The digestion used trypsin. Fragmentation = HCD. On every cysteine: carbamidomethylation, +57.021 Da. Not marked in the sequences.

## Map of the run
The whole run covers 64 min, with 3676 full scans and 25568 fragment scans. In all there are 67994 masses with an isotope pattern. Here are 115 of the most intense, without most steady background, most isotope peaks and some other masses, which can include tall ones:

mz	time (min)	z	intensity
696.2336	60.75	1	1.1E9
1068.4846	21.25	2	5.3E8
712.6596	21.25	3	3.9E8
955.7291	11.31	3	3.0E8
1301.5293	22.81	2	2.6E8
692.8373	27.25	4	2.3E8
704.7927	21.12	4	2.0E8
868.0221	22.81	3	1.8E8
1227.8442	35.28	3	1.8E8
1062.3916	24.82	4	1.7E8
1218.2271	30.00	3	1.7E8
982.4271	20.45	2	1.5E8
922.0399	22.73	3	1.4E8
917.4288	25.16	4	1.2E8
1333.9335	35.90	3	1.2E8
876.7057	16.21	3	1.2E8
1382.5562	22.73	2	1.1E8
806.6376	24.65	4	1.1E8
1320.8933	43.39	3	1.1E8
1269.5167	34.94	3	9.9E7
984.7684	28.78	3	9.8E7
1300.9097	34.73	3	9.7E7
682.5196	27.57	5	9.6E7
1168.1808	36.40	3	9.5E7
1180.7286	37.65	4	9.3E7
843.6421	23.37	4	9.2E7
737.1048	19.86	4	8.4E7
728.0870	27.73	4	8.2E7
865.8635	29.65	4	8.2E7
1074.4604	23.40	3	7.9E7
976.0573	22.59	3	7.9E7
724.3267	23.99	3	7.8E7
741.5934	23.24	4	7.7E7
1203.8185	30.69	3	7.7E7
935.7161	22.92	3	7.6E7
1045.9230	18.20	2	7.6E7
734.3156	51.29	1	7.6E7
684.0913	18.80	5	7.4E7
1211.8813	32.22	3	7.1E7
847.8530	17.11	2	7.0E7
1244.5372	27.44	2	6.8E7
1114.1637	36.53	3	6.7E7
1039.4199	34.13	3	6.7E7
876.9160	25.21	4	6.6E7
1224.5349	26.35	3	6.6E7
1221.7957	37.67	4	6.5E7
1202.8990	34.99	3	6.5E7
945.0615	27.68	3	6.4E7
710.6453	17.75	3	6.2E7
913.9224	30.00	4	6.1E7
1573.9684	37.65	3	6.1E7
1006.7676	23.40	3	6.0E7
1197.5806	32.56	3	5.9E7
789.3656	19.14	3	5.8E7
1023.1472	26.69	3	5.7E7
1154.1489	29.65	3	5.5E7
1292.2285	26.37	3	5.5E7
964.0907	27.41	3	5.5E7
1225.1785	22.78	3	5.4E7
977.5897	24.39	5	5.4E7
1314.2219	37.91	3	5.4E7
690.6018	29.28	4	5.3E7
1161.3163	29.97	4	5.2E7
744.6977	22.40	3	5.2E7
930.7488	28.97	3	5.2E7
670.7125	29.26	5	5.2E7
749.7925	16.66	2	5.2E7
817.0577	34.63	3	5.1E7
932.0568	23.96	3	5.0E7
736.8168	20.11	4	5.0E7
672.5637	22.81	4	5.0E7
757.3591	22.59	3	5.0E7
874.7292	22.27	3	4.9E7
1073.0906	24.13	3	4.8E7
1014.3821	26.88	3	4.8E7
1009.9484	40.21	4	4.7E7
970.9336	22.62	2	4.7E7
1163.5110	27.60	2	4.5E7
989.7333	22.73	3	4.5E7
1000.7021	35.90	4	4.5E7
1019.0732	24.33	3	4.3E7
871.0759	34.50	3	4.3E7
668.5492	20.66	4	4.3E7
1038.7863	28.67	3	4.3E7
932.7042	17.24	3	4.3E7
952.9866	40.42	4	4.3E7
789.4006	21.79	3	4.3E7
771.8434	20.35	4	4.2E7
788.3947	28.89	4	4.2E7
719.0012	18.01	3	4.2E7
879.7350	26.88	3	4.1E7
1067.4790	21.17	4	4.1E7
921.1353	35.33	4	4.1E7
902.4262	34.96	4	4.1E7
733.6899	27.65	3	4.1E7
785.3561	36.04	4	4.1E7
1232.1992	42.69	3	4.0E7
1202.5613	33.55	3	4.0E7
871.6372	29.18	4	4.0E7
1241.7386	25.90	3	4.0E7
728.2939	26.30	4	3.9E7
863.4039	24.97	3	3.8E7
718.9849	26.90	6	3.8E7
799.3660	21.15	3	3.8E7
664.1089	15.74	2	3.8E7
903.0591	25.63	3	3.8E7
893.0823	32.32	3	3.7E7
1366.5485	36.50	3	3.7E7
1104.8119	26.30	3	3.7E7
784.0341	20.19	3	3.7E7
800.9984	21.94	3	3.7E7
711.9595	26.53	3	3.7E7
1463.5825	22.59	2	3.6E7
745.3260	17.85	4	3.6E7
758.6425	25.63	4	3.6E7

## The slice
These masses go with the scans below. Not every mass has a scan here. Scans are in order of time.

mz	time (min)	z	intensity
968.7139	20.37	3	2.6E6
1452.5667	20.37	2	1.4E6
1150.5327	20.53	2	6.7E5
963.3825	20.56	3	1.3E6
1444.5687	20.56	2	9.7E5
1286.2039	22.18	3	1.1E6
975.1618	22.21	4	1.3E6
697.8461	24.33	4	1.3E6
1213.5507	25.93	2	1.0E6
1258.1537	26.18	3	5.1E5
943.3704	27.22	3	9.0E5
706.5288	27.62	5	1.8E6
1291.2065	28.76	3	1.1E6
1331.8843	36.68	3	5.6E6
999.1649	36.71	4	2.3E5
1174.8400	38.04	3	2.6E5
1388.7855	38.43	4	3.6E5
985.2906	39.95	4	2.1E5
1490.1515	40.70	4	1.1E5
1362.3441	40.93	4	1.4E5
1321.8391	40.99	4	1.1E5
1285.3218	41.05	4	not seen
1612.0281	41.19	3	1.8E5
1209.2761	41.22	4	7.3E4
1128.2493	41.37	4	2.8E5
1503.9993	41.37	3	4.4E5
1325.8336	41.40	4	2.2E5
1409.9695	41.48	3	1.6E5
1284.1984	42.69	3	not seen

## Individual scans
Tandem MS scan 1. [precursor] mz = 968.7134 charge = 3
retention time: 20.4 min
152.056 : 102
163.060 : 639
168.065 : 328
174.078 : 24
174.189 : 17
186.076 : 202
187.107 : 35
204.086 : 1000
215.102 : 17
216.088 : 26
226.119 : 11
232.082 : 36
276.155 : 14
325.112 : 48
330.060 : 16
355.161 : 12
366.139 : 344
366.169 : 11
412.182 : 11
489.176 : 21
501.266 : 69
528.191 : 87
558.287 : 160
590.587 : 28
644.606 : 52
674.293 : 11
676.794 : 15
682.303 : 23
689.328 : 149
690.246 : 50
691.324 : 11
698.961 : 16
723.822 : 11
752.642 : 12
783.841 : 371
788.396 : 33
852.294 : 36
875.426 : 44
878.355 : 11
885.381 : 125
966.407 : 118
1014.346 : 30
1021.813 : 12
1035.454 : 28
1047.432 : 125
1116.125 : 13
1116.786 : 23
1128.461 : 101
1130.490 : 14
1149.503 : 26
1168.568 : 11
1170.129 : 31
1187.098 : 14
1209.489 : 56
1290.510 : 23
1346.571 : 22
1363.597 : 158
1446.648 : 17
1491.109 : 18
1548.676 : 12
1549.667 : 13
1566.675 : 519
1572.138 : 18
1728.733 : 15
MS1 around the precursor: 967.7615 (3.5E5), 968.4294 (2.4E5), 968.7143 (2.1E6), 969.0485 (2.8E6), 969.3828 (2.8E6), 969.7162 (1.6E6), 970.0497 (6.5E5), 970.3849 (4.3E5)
Ion assignments: HexNAc oxonium at 204.086, Y1 at 1566.675, Y1(2+) at 783.841, HexHexNAc oxonium at 366.139, HexNAc-2H2O oxonium at 168.065, HexNAc-H2O oxonium at 186.076, y5 at 558.287, Y0 at 1363.597, y6 at 689.328, Y4(2+) at 1047.432, Y2(2+) at 885.381, Y3(2+) at 966.407, Y5(2+) at 1128.461, Hex2HexNAc oxonium at 528.191, y4 at 501.266, Y3(3+) at 644.606, y8 at 875.426, a2 at 187.107, y7 at 788.396, Y2(3+) at 590.587, y9 at 1035.454, y10 at 1149.503, Y0(2+) at 682.303, b4 at 489.176, b2 at 215.102, y2 at 276.155, Y5(3+) at 752.642, internal PQE at 355.161, internal GPQE at 412.182, internal PQ at 226.119
ID: DVN[+1540.5285]CSVMGPQEK (prob. 90%)

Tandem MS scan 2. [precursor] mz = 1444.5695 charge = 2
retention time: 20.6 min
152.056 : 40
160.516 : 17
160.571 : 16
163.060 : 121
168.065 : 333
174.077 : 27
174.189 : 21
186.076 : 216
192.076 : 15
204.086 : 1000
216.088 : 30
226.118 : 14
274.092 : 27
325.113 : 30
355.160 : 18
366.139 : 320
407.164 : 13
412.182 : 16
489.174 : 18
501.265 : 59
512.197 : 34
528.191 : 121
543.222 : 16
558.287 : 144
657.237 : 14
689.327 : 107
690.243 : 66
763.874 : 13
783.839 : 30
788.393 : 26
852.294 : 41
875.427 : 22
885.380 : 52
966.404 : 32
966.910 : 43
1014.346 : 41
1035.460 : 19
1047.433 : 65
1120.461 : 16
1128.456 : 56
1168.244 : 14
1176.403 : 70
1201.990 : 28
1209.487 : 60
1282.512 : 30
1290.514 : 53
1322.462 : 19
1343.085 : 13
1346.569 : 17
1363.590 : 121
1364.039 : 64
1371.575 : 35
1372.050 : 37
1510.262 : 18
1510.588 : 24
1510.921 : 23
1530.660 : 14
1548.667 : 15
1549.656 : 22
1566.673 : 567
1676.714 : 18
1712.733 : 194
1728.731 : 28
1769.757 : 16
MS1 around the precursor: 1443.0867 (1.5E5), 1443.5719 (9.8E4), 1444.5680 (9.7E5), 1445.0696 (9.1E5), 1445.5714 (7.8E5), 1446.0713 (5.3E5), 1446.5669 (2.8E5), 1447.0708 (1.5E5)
Ion assignments: HexNAc oxonium at 204.086, Y1 at 1566.673, HexNAc-2H2O oxonium at 168.065, HexHexNAc oxonium at 366.139, HexNAc-H2O oxonium at 186.076, Y1+Fuc at 1712.733, y5 at 558.287, Y0 at 1363.590, Hex2HexNAc oxonium at 528.191, y6 at 689.327, Y4(2+) at 1047.433, y4 at 501.265, Y5(2+) at 1128.456, Y2(2+) at 885.380, Y3(2+) isotope at 966.910, HexHexNAcFuc oxonium at 512.197, Y3(2+) at 966.404, Y1(2+) at 783.839, y7 at 788.393, y8 at 875.427, y9 at 1035.460, b4 at 489.174, internal PQE at 355.160, internal GPQE at 412.182, Y2 at 1769.757, internal PQ at 226.118
ID: DVN[+1524.5336]CSVMGPQEK (prob. 90%)

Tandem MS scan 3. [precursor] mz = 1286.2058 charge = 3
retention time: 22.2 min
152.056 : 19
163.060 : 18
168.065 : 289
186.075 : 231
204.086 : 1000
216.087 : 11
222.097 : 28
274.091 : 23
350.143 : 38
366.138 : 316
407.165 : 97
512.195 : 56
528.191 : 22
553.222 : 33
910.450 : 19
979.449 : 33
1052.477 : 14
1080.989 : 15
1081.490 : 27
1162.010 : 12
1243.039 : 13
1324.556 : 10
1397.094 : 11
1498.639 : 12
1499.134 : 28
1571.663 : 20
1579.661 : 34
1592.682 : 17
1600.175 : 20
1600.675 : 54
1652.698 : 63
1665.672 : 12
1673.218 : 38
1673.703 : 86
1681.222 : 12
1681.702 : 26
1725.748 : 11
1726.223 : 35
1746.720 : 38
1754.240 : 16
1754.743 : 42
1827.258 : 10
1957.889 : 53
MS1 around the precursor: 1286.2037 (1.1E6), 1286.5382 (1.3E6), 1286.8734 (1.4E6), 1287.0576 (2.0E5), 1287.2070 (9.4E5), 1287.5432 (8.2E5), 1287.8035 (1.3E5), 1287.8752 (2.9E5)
Ion assignments: no ion series assigned
ID: unidentified

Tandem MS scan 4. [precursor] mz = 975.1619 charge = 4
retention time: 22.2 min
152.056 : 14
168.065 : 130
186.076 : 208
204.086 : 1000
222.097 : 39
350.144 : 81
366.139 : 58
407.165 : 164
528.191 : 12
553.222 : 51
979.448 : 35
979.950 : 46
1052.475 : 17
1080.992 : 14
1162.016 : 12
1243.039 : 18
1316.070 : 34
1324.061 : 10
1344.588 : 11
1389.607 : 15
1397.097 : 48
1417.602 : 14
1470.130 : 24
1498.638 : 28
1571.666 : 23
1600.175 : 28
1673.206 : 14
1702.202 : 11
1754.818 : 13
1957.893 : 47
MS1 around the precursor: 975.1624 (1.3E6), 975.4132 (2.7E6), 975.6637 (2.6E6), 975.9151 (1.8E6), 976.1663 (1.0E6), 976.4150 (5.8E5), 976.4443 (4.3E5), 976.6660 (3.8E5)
Ion assignments: no ion series assigned
ID: not identified

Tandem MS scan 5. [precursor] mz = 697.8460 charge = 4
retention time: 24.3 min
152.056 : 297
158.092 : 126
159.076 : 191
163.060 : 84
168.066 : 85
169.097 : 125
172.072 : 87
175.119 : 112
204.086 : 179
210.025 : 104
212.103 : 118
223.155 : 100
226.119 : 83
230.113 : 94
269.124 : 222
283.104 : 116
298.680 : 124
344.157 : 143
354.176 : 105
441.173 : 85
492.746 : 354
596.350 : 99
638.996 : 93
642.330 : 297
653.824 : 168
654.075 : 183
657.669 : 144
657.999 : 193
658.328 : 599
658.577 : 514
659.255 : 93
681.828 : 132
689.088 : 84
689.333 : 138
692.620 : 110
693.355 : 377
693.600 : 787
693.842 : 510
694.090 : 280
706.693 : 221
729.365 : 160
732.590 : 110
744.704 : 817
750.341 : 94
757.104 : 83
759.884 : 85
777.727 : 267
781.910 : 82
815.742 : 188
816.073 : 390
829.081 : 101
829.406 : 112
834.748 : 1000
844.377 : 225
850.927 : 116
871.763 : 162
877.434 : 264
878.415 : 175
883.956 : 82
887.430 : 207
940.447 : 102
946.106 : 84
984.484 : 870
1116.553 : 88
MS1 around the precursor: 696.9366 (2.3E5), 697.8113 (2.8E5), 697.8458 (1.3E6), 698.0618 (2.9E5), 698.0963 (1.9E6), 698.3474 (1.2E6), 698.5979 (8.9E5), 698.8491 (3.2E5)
Ion assignments: y25(3+) at 834.748, y10 at 984.484, y22(3+) at 744.704, b20(3+) at 658.328, y24(3+) isotope at 816.073, y10(2+) at 492.746, y6 at 642.330, y23(3+) at 777.727, y26(3+) at 877.434, b3-18 at 269.124, y21(3+) at 706.693, y9 at 887.430, y20(3+) isotope at 657.999, b2 at 159.076, y24(3+) at 815.742, y7 at 729.365, y20(3+) at 657.669, b4 at 344.157, y14(2+) at 681.828, y1-17 at 158.092, internal PA at 169.097, internal TQ-18 at 212.103, y17(2+) at 850.927, y1 at 175.119, internal PAQG at 354.176, internal TQ at 230.113, y22(2+) at 1116.553, internal GN at 172.072, b5-17 at 441.173, internal PQ at 226.119
ID: GTQGNVNFGGRPQLPGSHPASSPAQGNR (prob. 99%)

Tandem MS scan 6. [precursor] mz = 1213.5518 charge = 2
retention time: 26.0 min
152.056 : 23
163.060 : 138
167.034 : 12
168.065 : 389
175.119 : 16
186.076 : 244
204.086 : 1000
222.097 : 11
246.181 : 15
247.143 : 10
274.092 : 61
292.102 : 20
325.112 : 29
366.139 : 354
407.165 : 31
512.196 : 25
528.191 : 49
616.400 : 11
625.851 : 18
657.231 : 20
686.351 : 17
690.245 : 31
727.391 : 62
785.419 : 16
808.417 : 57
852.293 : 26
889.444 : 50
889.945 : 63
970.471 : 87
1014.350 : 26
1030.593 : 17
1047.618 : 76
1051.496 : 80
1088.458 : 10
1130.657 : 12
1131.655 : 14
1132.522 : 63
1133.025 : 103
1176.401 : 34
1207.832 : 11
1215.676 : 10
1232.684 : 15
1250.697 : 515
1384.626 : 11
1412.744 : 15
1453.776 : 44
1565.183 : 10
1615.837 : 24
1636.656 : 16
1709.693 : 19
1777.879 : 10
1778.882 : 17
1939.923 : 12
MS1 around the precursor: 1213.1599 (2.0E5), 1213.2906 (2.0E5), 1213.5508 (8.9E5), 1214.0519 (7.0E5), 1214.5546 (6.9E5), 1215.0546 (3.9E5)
Ion assignments: HexNAc oxonium at 204.086, Y1 at 1250.697, HexNAc-2H2O oxonium at 168.065, HexHexNAc oxonium at 366.139, HexNAc-H2O oxonium at 186.076, Y5(2+) at 970.471, Y0 at 1047.618, Y4(2+) isotope at 889.945, Y2(2+) at 727.391, Y3(2+) at 808.417, Y4(2+) at 889.444, Hex2HexNAc oxonium at 528.191, Y2 at 1453.776, Y3 at 1615.837, Y1(2+) at 625.851, Y4 isotope at 1778.882, b7-17 at 686.351, b8-17 at 785.419, y2 at 246.181, Y5 at 1939.923, y6 at 616.400, b2 at 247.143, Y4 at 1777.879
ID: VFANGTLVVK with an N-glycan of about 1378 Da, composition not settled (prob. 90%)

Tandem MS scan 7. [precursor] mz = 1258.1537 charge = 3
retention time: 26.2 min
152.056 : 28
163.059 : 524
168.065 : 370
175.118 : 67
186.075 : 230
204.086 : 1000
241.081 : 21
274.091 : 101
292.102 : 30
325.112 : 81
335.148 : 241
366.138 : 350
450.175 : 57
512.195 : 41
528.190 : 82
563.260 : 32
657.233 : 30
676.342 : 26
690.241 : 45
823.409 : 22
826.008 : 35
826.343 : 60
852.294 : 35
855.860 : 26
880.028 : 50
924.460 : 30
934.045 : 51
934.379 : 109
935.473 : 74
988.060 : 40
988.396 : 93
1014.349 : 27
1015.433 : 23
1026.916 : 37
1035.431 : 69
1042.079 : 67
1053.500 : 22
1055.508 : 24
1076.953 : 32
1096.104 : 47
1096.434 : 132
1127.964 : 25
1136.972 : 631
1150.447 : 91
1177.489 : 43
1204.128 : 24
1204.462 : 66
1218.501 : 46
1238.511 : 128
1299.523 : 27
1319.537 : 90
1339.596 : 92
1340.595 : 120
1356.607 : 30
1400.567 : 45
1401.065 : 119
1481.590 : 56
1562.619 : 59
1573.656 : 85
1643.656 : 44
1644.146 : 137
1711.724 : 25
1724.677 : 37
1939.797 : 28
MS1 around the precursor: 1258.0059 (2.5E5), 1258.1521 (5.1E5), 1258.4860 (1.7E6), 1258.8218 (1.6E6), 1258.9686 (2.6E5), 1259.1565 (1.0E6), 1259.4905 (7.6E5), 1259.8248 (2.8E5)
Ion assignments: HexNAc oxonium at 204.086, Y1(2+) at 1136.972, HexNAc-2H2O oxonium at 168.065, HexHexNAc oxonium at 366.138, y2 at 335.148, HexNAc-H2O oxonium at 186.075, Y2(2+) at 1238.511, Y4(2+) isotope at 1401.065, Y4(3+) isotope at 934.379, Y5(3+) isotope at 988.396, Y3(2+) at 1319.537, y13 at 1573.656, Hex2HexNAc oxonium at 528.190, Y0(2+) at 1035.431, y1 at 175.118, Y2(3+) isotope at 826.343, y3 at 450.175, Y5(2+) at 1481.590, Y4(3+) at 934.045, Y3(3+) at 880.028, Y4(2+) at 1400.567, Y5(3+) at 988.060, Y2(3+) at 826.008, y4 at 563.260, y11 at 1356.607, y7 at 924.460, y5 at 676.342, y14(2+) at 855.860, y6 at 823.409, y8 at 1053.500
ID: GNSTHGCSSEETFLIDCR plus an N-glycan near 1703 Da; its composition is open (prob. 90%)

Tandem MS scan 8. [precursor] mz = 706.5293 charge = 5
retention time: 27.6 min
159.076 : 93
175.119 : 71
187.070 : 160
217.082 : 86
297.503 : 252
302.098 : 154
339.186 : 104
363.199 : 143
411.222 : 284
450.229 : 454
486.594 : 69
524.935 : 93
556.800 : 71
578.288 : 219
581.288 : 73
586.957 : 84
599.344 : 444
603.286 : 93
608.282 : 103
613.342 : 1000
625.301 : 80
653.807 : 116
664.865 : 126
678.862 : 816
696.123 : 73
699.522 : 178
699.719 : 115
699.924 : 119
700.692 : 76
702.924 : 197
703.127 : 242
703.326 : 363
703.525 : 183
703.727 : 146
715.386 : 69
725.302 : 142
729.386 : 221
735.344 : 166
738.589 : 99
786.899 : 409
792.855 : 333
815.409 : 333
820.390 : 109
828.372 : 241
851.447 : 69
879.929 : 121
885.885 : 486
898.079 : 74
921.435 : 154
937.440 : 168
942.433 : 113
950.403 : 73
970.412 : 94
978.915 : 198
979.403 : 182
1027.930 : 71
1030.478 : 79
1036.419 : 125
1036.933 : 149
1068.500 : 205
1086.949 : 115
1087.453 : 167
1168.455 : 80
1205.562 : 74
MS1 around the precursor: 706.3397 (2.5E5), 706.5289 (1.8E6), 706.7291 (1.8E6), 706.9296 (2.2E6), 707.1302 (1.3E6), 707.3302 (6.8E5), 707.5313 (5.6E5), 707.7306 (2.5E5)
Ion assignments: b11(2+) at 613.342, b12(2+) at 678.862, y15(2+) at 885.885, y4 at 450.229, b14(2+) at 786.899, precursor-17(5+) isotope at 703.326, y13(2+) at 792.855, b15(2+) at 815.409, b7(2+) at 411.222, precursor-17(5+) at 703.127, y14(2+) at 828.372, b13(2+) at 729.386, y5 at 578.288, y9 at 1068.500, y17(2+) at 978.915, precursor-18(5+) at 702.924, precursor-17(5+) 2nd isotope at 703.525, b17(2+) at 937.440, y19(2+) isotope at 1087.453, y12(2+) at 735.344, internal GE at 187.070, y8 at 921.435, internal DGE at 302.098, precursor-17(5+) 3rd isotope at 703.727, y3 at 363.199, b16(2+) at 879.929, y11(2+) at 653.807, y19(2+) at 1086.949, y7 at 820.390, b9(3+) at 339.186, y17-17(2+) at 970.412, b14(3+) at 524.935, internal GE-28 at 159.076, y10(2+) at 603.286, internal TD at 217.082, b16(3+) at 586.957, b17(3+) at 625.301, b19(2+) at 1030.478, y10 at 1205.562, y16(2+) at 950.403, y1 at 175.119, b10(2+) at 556.800, b13(3+) at 486.594
ID: NERPARPPPPIMTDGEDADYTHFTNQQSSTR (prob. 99%)

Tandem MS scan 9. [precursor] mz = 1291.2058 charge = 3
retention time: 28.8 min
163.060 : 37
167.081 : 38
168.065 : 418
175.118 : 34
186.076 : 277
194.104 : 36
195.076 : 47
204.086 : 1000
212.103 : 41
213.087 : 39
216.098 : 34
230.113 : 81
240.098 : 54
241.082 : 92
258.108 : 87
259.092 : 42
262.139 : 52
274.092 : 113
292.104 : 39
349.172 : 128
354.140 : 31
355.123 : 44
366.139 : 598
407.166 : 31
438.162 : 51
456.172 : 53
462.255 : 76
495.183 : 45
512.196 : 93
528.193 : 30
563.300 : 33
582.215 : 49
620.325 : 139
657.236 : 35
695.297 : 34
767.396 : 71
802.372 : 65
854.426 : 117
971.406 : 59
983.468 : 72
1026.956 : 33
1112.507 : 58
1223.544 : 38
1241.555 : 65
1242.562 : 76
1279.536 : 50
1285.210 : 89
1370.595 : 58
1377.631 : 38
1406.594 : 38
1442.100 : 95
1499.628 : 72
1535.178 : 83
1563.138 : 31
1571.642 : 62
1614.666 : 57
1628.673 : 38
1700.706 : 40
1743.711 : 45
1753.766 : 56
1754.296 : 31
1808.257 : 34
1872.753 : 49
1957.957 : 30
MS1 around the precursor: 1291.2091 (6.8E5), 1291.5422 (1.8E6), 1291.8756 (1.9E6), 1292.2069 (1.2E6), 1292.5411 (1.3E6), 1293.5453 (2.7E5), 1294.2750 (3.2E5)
Ion assignments: y6 at 620.325, y3 at 349.172, y8 at 854.426, y26(2+) at 1442.100, b2-17 at 241.082, precursor-18(3+) at 1285.210, b2 at 258.108, a2 at 230.113, y4 at 462.255, y11 isotope at 1242.562, y13 at 1499.628, y9 at 983.468, y7 at 767.396, y11 at 1241.555, y29(2+) at 1571.642, b10-18 at 971.406, y12 at 1370.595, y10 at 1112.507, y14 at 1614.666, b2-18 at 240.098, b4-17 at 456.172, y2 at 262.139, y16 at 1872.753, y15 at 1743.711, b3-17 at 355.123, y11-18 at 1223.544, y5 at 563.300, b3-18 at 354.140, y29-17(2+) at 1563.138
ID: QENTGSLGSDPSHSNSTATQEEDEEEEESFGTLSDK (prob. 99%)

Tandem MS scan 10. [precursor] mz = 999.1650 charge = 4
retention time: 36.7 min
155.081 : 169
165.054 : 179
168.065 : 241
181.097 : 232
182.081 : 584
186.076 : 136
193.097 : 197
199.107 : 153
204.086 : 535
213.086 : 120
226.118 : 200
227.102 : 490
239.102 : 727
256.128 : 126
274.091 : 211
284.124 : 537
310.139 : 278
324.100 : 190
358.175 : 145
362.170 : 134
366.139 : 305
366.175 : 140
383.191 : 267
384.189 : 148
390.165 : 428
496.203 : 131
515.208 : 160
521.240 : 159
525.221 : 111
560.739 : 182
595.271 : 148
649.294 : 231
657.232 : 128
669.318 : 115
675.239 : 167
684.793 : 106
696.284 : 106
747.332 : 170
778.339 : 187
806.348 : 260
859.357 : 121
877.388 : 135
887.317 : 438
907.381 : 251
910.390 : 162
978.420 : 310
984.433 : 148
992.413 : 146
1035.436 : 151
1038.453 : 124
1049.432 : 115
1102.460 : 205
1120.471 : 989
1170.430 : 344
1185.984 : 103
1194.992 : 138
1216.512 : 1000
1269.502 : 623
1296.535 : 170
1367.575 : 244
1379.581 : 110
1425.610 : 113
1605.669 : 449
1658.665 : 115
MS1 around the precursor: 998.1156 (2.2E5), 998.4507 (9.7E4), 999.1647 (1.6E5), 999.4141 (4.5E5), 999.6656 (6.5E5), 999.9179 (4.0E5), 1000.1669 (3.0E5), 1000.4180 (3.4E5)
Ion assignments: y10 at 1216.512, b11 at 1120.471, y2 at 239.102, y1 at 182.081, internal PGE at 284.124, y13 at 1605.669, internal PEY at 390.165, y3 at 310.139, internal PGEV at 383.191, b7 at 806.348, internal PPYYQ at 649.294, b11-18 at 1102.460, internal GAP at 226.118, b2 at 324.100, internal PPYYQE at 778.339, internal PEYPPY at 747.332, internal PSGTGD at 515.208, internal YPPY at 521.240, internal PDPGEV at 595.271, internal PQGT at 384.189, b9 at 992.413, internal YPP at 358.175, b8 at 877.388, internal PDPGE at 496.203, internal APS at 256.128, b10 at 1049.432, y11 at 1379.581, y6 at 696.284
ID: YCPQGTVADGAPSGTGDCPDPGEVPEYPPYYQEEAGY (prob. 90%)

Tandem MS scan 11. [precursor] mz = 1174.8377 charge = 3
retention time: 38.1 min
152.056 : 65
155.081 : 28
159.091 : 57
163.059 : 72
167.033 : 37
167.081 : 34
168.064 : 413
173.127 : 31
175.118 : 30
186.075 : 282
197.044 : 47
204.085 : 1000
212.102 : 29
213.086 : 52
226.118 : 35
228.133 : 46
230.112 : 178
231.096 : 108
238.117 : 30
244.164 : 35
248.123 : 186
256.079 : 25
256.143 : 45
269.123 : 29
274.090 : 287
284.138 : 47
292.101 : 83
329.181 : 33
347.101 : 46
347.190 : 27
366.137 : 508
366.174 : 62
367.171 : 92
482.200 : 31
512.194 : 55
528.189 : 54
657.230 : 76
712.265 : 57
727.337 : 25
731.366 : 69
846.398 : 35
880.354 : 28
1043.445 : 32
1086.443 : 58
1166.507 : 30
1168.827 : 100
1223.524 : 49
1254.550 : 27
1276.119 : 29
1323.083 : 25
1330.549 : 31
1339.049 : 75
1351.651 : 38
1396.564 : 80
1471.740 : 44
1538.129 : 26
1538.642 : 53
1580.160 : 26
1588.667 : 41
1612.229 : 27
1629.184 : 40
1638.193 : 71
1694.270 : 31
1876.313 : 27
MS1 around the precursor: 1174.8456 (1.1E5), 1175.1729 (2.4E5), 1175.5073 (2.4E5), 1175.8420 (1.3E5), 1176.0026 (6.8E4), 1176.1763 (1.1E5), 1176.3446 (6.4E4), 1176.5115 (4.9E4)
Ion assignments: y2 at 248.123, y2-18 at 230.112, y2-17 at 231.096, precursor-18(3+) at 1168.827, b27(2+) at 1396.564, b26(2+) at 1339.049, b31(2+) at 1638.193, y6 at 731.366, internal PPGN at 366.174, b7 at 712.265, Imm-W at 159.091, b29(2+) isotope at 1538.642, b3 at 347.101, b30(2+) at 1588.667, b31-18(2+) at 1629.184, y7 at 846.398, y3-18 at 329.181, b26-17(2+) at 1330.549, internal PGN at 269.123, b9 at 880.354, y3 at 347.190, b29(2+) at 1538.129, b30-17(2+) at 1580.160
ID: ADCPPGNPAPTSNHGPDATEAEEDFVDPWTVQT (prob. 90%)

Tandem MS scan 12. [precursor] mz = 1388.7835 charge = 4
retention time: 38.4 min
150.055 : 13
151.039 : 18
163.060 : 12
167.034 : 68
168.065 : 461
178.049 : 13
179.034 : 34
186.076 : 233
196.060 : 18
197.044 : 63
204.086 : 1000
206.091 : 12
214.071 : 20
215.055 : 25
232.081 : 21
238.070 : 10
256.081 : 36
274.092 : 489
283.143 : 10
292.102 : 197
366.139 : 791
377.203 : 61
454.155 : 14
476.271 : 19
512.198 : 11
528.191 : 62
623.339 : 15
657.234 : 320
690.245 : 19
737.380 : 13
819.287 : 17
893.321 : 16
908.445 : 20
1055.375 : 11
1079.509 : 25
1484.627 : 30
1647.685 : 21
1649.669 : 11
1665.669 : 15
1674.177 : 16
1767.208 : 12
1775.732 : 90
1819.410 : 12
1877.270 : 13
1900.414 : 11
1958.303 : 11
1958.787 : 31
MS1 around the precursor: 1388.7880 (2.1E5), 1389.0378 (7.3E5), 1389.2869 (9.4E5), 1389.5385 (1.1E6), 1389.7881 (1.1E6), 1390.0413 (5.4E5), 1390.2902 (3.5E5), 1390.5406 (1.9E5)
Ion assignments: HexNAc oxonium at 204.086, HexHexNAc oxonium at 366.139, NeuAc-H2O oxonium at 274.092, HexNAc-2H2O oxonium at 168.065, HexHexNAcNeuAc oxonium at 657.234, HexNAc-H2O oxonium at 186.076, NeuAc oxonium at 292.102, y16 at 1775.732, Hex2HexNAc oxonium at 528.191, y3 at 377.203, y14 at 1484.627, y10 at 1079.509, y15 at 1647.685, y8 at 908.445, y4 at 476.271, Y0(2+) at 1674.177, y5 at 623.339, y6 at 737.380, Y2(2+) at 1877.270, a2 at 283.143
ID: YFYNGTSMACETFQYGGCMGNGNNFVTEK, glycosylated (about 2205 Da of glycan, composition uncertain) (prob. 90%)

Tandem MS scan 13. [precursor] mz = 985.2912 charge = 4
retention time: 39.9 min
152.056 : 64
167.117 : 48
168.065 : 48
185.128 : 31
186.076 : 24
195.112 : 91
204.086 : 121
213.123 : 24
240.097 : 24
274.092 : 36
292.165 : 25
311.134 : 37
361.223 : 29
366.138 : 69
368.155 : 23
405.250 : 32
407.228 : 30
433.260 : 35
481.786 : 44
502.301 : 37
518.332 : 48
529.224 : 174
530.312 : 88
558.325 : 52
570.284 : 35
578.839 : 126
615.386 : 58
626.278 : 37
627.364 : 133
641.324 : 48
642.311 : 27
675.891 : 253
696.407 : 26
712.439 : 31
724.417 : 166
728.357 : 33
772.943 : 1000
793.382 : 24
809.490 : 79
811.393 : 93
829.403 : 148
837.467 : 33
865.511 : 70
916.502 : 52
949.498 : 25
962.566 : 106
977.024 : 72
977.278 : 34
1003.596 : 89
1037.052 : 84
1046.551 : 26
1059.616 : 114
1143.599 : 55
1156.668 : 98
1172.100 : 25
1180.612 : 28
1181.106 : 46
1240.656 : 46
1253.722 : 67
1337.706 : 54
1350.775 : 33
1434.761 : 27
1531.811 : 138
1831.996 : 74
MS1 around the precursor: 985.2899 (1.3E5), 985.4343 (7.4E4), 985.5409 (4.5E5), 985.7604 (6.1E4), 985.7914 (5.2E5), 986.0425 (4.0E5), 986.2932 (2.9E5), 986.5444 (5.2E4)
Ion assignments: y10(2+) at 578.839, y10 at 1156.668, b6 at 615.386, b5 at 502.301, y6-18 at 712.439
ID: GFLALLGLQHTKDVRPAPAEEPLPDDNQAIQLQTLK as its M+1 isotope (prob. 60%); else none of these (prob. 40%)

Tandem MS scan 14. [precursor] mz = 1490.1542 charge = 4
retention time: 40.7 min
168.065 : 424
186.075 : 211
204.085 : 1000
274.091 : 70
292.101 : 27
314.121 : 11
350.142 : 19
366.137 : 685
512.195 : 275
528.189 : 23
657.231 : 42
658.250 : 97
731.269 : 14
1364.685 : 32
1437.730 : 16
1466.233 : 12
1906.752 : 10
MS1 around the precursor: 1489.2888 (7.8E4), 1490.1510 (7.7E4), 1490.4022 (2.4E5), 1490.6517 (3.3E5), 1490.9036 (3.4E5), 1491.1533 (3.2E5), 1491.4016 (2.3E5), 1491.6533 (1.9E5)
Ion assignments: no ion series assigned
ID: not identified

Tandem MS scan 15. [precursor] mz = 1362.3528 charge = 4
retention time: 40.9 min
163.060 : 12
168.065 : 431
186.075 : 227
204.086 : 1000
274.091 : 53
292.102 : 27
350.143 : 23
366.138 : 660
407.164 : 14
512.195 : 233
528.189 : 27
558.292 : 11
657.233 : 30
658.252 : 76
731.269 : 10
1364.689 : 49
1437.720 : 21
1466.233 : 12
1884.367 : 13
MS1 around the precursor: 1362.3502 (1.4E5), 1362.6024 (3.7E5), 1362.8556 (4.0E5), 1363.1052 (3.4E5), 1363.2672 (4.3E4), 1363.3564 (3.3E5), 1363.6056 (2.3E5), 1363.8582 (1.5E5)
Ion assignments: no ion series assigned
ID: no peptide assigned

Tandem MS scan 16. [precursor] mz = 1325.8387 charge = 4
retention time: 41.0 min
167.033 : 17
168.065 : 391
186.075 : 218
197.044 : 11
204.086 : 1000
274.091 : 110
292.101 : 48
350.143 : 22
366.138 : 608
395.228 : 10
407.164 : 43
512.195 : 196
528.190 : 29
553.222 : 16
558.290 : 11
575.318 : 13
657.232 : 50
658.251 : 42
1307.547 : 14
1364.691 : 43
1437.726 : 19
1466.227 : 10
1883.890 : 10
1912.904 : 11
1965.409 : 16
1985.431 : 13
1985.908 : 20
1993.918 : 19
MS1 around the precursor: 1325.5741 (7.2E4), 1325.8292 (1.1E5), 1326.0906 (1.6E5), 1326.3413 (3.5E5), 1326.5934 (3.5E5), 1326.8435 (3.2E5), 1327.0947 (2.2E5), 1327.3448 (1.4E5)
Ion assignments: no ion series assigned
ID: no confident match

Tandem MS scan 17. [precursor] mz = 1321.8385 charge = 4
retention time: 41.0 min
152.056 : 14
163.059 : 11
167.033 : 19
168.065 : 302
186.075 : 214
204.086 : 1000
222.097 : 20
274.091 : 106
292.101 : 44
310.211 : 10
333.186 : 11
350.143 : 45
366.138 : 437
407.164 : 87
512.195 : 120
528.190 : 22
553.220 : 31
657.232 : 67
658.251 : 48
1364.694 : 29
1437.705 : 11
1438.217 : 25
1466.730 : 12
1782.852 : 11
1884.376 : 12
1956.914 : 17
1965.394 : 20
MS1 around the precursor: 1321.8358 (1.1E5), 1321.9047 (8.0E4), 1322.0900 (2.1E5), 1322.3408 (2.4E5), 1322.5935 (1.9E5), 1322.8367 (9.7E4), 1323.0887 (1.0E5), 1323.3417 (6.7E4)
Ion assignments: no ion series assigned
ID: unidentified

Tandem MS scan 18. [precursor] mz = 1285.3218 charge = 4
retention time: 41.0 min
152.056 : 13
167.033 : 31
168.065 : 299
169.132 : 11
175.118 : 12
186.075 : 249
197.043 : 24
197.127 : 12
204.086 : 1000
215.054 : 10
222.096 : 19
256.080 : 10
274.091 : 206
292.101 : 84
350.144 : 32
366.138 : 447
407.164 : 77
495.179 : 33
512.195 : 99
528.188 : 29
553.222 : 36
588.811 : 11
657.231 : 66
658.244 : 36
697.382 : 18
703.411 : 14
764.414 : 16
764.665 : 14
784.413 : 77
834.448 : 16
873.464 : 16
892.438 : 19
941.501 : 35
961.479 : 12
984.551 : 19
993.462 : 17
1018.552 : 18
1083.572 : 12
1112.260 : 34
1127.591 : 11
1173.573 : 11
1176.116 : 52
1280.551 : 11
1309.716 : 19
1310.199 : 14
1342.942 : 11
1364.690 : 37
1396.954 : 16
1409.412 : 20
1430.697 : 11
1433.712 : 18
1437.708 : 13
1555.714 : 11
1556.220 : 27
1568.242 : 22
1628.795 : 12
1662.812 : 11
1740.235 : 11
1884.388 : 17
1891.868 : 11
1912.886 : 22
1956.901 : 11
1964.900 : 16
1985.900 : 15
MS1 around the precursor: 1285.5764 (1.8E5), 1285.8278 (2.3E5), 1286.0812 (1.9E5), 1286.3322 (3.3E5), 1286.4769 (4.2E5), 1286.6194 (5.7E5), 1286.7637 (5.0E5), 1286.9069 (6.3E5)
Ion assignments: no ion series assigned
ID: not identified

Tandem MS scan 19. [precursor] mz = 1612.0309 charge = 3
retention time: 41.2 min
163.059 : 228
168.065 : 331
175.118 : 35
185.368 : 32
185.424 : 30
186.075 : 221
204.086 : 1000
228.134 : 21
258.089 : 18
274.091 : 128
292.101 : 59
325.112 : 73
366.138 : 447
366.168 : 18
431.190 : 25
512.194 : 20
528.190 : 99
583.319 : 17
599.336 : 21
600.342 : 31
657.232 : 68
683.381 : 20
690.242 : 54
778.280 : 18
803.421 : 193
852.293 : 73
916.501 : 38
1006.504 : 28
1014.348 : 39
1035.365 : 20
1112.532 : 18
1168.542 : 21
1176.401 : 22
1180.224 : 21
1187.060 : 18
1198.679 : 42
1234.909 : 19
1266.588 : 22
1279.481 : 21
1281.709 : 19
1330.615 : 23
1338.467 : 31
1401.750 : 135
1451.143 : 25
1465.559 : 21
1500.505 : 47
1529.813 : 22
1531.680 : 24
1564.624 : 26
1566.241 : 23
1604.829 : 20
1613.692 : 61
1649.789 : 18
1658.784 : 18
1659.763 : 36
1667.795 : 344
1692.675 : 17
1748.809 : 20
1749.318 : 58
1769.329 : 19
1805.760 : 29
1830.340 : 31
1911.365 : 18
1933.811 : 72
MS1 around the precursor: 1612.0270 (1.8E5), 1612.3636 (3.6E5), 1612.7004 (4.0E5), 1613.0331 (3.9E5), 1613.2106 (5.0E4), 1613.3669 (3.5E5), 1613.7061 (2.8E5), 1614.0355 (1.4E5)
Ion assignments: HexNAc oxonium at 204.086, HexHexNAc oxonium at 366.138, Y1(2+) at 1667.795, HexNAc-2H2O oxonium at 168.065, HexNAc-H2O oxonium at 186.075, Hex2HexNAc oxonium at 528.190, b17 at 1933.811, y11 at 1198.679, y1 at 175.118, y5 at 600.342, b16 at 1805.760, b14 at 1564.624, internal PFGE at 431.190, Y0(2+) at 1566.241, b13 at 1465.559, internal PSTSLL at 599.336, b2 at 228.134, b11 at 1279.481, b9 at 1035.365, Y2(2+) at 1769.329, b7 at 778.280, internal PC at 258.089, b15 at 1692.675, y5-17 at 583.319
ID: NIDCMSGPCPFGEVQLQPSTSLLPTLNR carrying about 1703 Da of N-glycan of unsettled composition (prob. 90%)

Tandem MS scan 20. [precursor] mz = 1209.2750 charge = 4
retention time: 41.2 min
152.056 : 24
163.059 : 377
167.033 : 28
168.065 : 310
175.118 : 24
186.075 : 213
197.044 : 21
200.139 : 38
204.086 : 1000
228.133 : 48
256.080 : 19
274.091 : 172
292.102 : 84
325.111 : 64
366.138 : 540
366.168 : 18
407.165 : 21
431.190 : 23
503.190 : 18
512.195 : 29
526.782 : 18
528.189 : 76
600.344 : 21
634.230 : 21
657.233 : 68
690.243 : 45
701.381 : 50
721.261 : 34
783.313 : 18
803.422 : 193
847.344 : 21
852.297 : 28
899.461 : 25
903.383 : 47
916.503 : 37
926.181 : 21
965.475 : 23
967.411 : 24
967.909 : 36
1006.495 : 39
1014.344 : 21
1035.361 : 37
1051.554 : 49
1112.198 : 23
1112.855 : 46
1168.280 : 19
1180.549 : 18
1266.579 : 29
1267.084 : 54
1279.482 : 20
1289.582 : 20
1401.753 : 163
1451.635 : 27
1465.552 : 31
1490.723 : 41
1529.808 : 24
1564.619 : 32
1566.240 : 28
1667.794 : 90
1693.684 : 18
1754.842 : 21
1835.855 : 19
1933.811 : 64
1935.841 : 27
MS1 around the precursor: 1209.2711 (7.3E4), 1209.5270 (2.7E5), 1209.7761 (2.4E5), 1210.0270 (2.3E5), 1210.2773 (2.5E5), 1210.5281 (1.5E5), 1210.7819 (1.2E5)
Ion assignments: HexNAc oxonium at 204.086, HexHexNAc oxonium at 366.138, HexNAc-2H2O oxonium at 168.065, HexNAc-H2O oxonium at 186.075, Y1(2+) at 1667.794, Hex2HexNAc oxonium at 528.189, b17 at 1933.811, b2 at 228.133, a2 at 200.139, b9 at 1035.361, b6 at 721.261, b14 at 1564.619, b13 at 1465.552, Y0(2+) at 1566.240, y1 at 175.118, internal PFGE at 431.190, Y1(3+) at 1112.198, y5 at 600.344, b5 at 634.230, b11 at 1279.482, b4 at 503.190
ID: NIDCMSGPCPFGEVQLQPSTSLLPTLNR with an N-glycan of about 1703 Da, composition not settled (prob. 90%)

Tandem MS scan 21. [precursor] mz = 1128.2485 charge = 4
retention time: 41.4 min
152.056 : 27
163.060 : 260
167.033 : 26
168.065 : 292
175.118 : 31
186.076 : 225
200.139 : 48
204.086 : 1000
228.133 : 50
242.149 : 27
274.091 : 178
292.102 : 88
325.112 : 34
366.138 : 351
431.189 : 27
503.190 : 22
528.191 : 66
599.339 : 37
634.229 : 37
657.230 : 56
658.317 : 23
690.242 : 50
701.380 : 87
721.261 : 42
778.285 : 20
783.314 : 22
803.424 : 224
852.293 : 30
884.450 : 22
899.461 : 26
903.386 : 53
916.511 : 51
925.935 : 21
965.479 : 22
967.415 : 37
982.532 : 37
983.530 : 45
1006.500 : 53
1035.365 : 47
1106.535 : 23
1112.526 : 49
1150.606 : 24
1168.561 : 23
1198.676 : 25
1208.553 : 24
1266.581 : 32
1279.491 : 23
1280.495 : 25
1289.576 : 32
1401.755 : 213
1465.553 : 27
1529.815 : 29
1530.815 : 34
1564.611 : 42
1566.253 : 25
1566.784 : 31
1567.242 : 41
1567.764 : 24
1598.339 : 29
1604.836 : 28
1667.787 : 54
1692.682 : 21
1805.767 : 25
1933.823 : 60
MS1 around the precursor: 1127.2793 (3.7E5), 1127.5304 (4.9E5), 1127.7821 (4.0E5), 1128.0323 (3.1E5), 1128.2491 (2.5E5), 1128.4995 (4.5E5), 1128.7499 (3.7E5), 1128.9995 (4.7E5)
Ion assignments: HexNAc oxonium at 204.086, HexHexNAc oxonium at 366.138, HexNAc-2H2O oxonium at 168.065, HexNAc-H2O oxonium at 186.076, Hex2HexNAc oxonium at 528.191, b17 at 1933.823, Y1(2+) at 1667.787, b2 at 228.133, a2 at 200.139, b9 at 1035.365, b6 at 721.261, b14 at 1564.611, b5 at 634.229, internal PSTSLL at 599.339, y1 at 175.118, internal QL at 242.149, b13 at 1465.553, internal PFGE at 431.189, y11 at 1198.676, Y0(2+) at 1566.253, b11 isotope at 1280.495, b16 at 1805.767, internal PFGEVQ at 658.317, b11 at 1279.491, b4 at 503.190, b15 at 1692.682, b7 at 778.285
ID: NIDCMSGPCPFGEVQLQPSTSLLPTLNR carrying about 1378 Da of N-glycan of unsettled composition (prob. 90%)

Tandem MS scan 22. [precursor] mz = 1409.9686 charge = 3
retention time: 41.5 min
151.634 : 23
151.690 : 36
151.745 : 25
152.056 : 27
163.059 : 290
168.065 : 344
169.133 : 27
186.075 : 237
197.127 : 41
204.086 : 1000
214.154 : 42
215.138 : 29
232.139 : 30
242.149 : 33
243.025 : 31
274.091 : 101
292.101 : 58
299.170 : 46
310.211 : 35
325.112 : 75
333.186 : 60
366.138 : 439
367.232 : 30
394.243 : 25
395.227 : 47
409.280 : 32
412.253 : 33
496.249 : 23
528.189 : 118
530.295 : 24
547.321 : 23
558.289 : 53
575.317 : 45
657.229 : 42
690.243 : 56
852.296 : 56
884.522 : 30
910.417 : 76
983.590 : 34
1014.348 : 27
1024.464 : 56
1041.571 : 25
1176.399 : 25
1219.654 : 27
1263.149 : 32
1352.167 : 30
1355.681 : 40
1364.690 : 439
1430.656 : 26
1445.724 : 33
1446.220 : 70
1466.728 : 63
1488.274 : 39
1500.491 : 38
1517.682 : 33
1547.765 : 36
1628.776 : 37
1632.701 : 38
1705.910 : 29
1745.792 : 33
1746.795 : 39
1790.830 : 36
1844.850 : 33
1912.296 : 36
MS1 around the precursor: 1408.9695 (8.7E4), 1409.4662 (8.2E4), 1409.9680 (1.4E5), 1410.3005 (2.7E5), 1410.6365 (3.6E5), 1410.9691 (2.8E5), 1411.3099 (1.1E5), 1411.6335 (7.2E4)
Ion assignments: HexNAc oxonium at 204.086, Y1(2+) at 1364.690, HexHexNAc oxonium at 366.138, HexNAc-2H2O oxonium at 168.065, HexNAc-H2O oxonium at 186.075, Hex2HexNAc oxonium at 528.189, y3 at 333.186, b5-17 at 558.289, b4-17 at 395.227, b3 at 299.170, b5 at 575.317, a2 at 214.154, internal PV at 197.127, internal PVL at 310.211, b9 at 983.590, b4 at 412.253, b2 at 242.149, internal PVLV at 409.280, Y0(2+) at 1263.149, b8 at 884.522, y2 at 232.139, internal PV-28 at 169.133, b4-18 at 394.243, a5 at 547.321, y4 at 496.249
ID: QIGLYPVLVIDSSGYVNPNYTGR plus an N-glycan near 1703 Da; its composition is open (prob. 90%)

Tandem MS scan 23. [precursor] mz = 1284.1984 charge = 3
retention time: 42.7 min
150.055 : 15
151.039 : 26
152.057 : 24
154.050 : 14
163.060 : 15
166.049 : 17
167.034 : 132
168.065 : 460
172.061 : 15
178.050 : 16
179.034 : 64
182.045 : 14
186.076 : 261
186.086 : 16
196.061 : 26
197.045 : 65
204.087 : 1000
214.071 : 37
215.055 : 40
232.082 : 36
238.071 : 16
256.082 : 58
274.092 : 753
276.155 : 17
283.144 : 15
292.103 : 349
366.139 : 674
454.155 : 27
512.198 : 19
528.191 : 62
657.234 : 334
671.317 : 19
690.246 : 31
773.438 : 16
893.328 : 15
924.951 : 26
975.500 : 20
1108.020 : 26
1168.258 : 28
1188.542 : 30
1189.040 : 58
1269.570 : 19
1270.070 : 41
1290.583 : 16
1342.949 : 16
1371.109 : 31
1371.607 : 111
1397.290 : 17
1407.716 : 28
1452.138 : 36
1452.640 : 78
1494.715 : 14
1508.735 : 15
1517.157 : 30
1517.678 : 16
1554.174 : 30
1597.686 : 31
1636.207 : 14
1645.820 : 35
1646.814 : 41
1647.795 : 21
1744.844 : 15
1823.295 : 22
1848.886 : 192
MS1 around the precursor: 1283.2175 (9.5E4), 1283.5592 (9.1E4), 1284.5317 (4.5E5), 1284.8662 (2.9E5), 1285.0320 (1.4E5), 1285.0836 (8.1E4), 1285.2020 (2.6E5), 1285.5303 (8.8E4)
Ion assignments: HexNAc oxonium at 204.087, NeuAc-H2O oxonium at 274.092, HexHexNAc oxonium at 366.139, HexNAc-2H2O oxonium at 168.065, NeuAc oxonium at 292.103, HexHexNAcNeuAc oxonium at 657.234, HexNAc-H2O oxonium at 186.076, Y1 at 1848.886, Hex2HexNAc oxonium at 528.191, Y4(2+) isotope at 1189.040, Y0 isotope at 1646.814, Y5(2+) isotope at 1270.070, Y0 at 1645.820, Y4(2+) at 1188.542, Y1(2+) at 924.951, y9 at 975.500, Y5(2+) at 1269.570, b5 at 671.317, y2 at 276.155, y7 at 773.438, a2 at 283.144
ID: YFFNVSDEAALLEK carrying about 2205 Da of N-glycan of unsettled composition (prob. 90%)

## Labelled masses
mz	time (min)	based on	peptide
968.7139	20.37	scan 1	DVN[+1540.5285]CSVMGPQEK
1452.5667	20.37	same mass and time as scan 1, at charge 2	DVN[+1540.5285]CSVMGPQEK
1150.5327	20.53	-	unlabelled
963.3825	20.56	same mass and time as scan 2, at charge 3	DVN[+1524.5336]CSVMGPQEK
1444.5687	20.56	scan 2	DVN[+1524.5336]CSVMGPQEK
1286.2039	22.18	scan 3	unlabelled
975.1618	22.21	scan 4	unlabelled
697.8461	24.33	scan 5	GTQGNVNFGGRPQLPGSHPASSPAQGNR
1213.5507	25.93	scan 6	VFANGTLVVK with an N-glycan of about 1378 Da, composition not settled
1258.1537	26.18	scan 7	GNSTHGCSSEETFLIDCR, glycosylated (about 1703 Da of glycan, composition uncertain)
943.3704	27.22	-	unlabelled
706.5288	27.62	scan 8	NERPARPPPPIMTDGEDADYTHFTNQQSSTR
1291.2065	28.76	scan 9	QENTGSLGSDPSHSNSTATQEEDEEEEESFGTLSDK
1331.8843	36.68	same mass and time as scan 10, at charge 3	YCPQGTVADGAPSGTGDCPDPGEVPEYPPYYQEEAGY
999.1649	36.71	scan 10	YCPQGTVADGAPSGTGDCPDPGEVPEYPPYYQEEAGY
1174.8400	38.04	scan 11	ADCPPGNPAPTSNHGPDATEAEEDFVDPWTVQT
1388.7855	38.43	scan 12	YFYNGTSMACETFQYGGCMGNGNNFVTEK, glycosylated (about 2205 Da of glycan, composition uncertain)
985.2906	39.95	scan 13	GFLALLGLQHTKDVRPAPAEEPLPDDNQAIQLQTLK as its M+1 isotope (uncertain)
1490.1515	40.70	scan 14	unlabelled
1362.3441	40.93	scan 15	unlabelled
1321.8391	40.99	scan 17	unlabelled
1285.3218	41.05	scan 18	unlabelled
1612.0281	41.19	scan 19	NIDCMSGPCPFGEVQLQPSTSLLPTLNR plus an N-glycan near 1703 Da; its composition is open
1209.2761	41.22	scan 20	NIDCMSGPCPFGEVQLQPSTSLLPTLNR with an N-glycan of about 1703 Da, composition not settled
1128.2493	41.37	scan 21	NIDCMSGPCPFGEVQLQPSTSLLPTLNR, glycosylated (about 1378 Da of glycan, composition uncertain)
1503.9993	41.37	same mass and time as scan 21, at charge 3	NIDCMSGPCPFGEVQLQPSTSLLPTLNR, glycosylated (about 1378 Da of glycan, composition uncertain)
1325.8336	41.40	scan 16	unlabelled
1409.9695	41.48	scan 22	QIGLYPVLVIDSSGYVNPNYTGR plus an N-glycan near 1703 Da; its composition is open
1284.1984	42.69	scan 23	YFFNVSDEAALLEK, glycosylated (about 2205 Da of glycan, composition uncertain)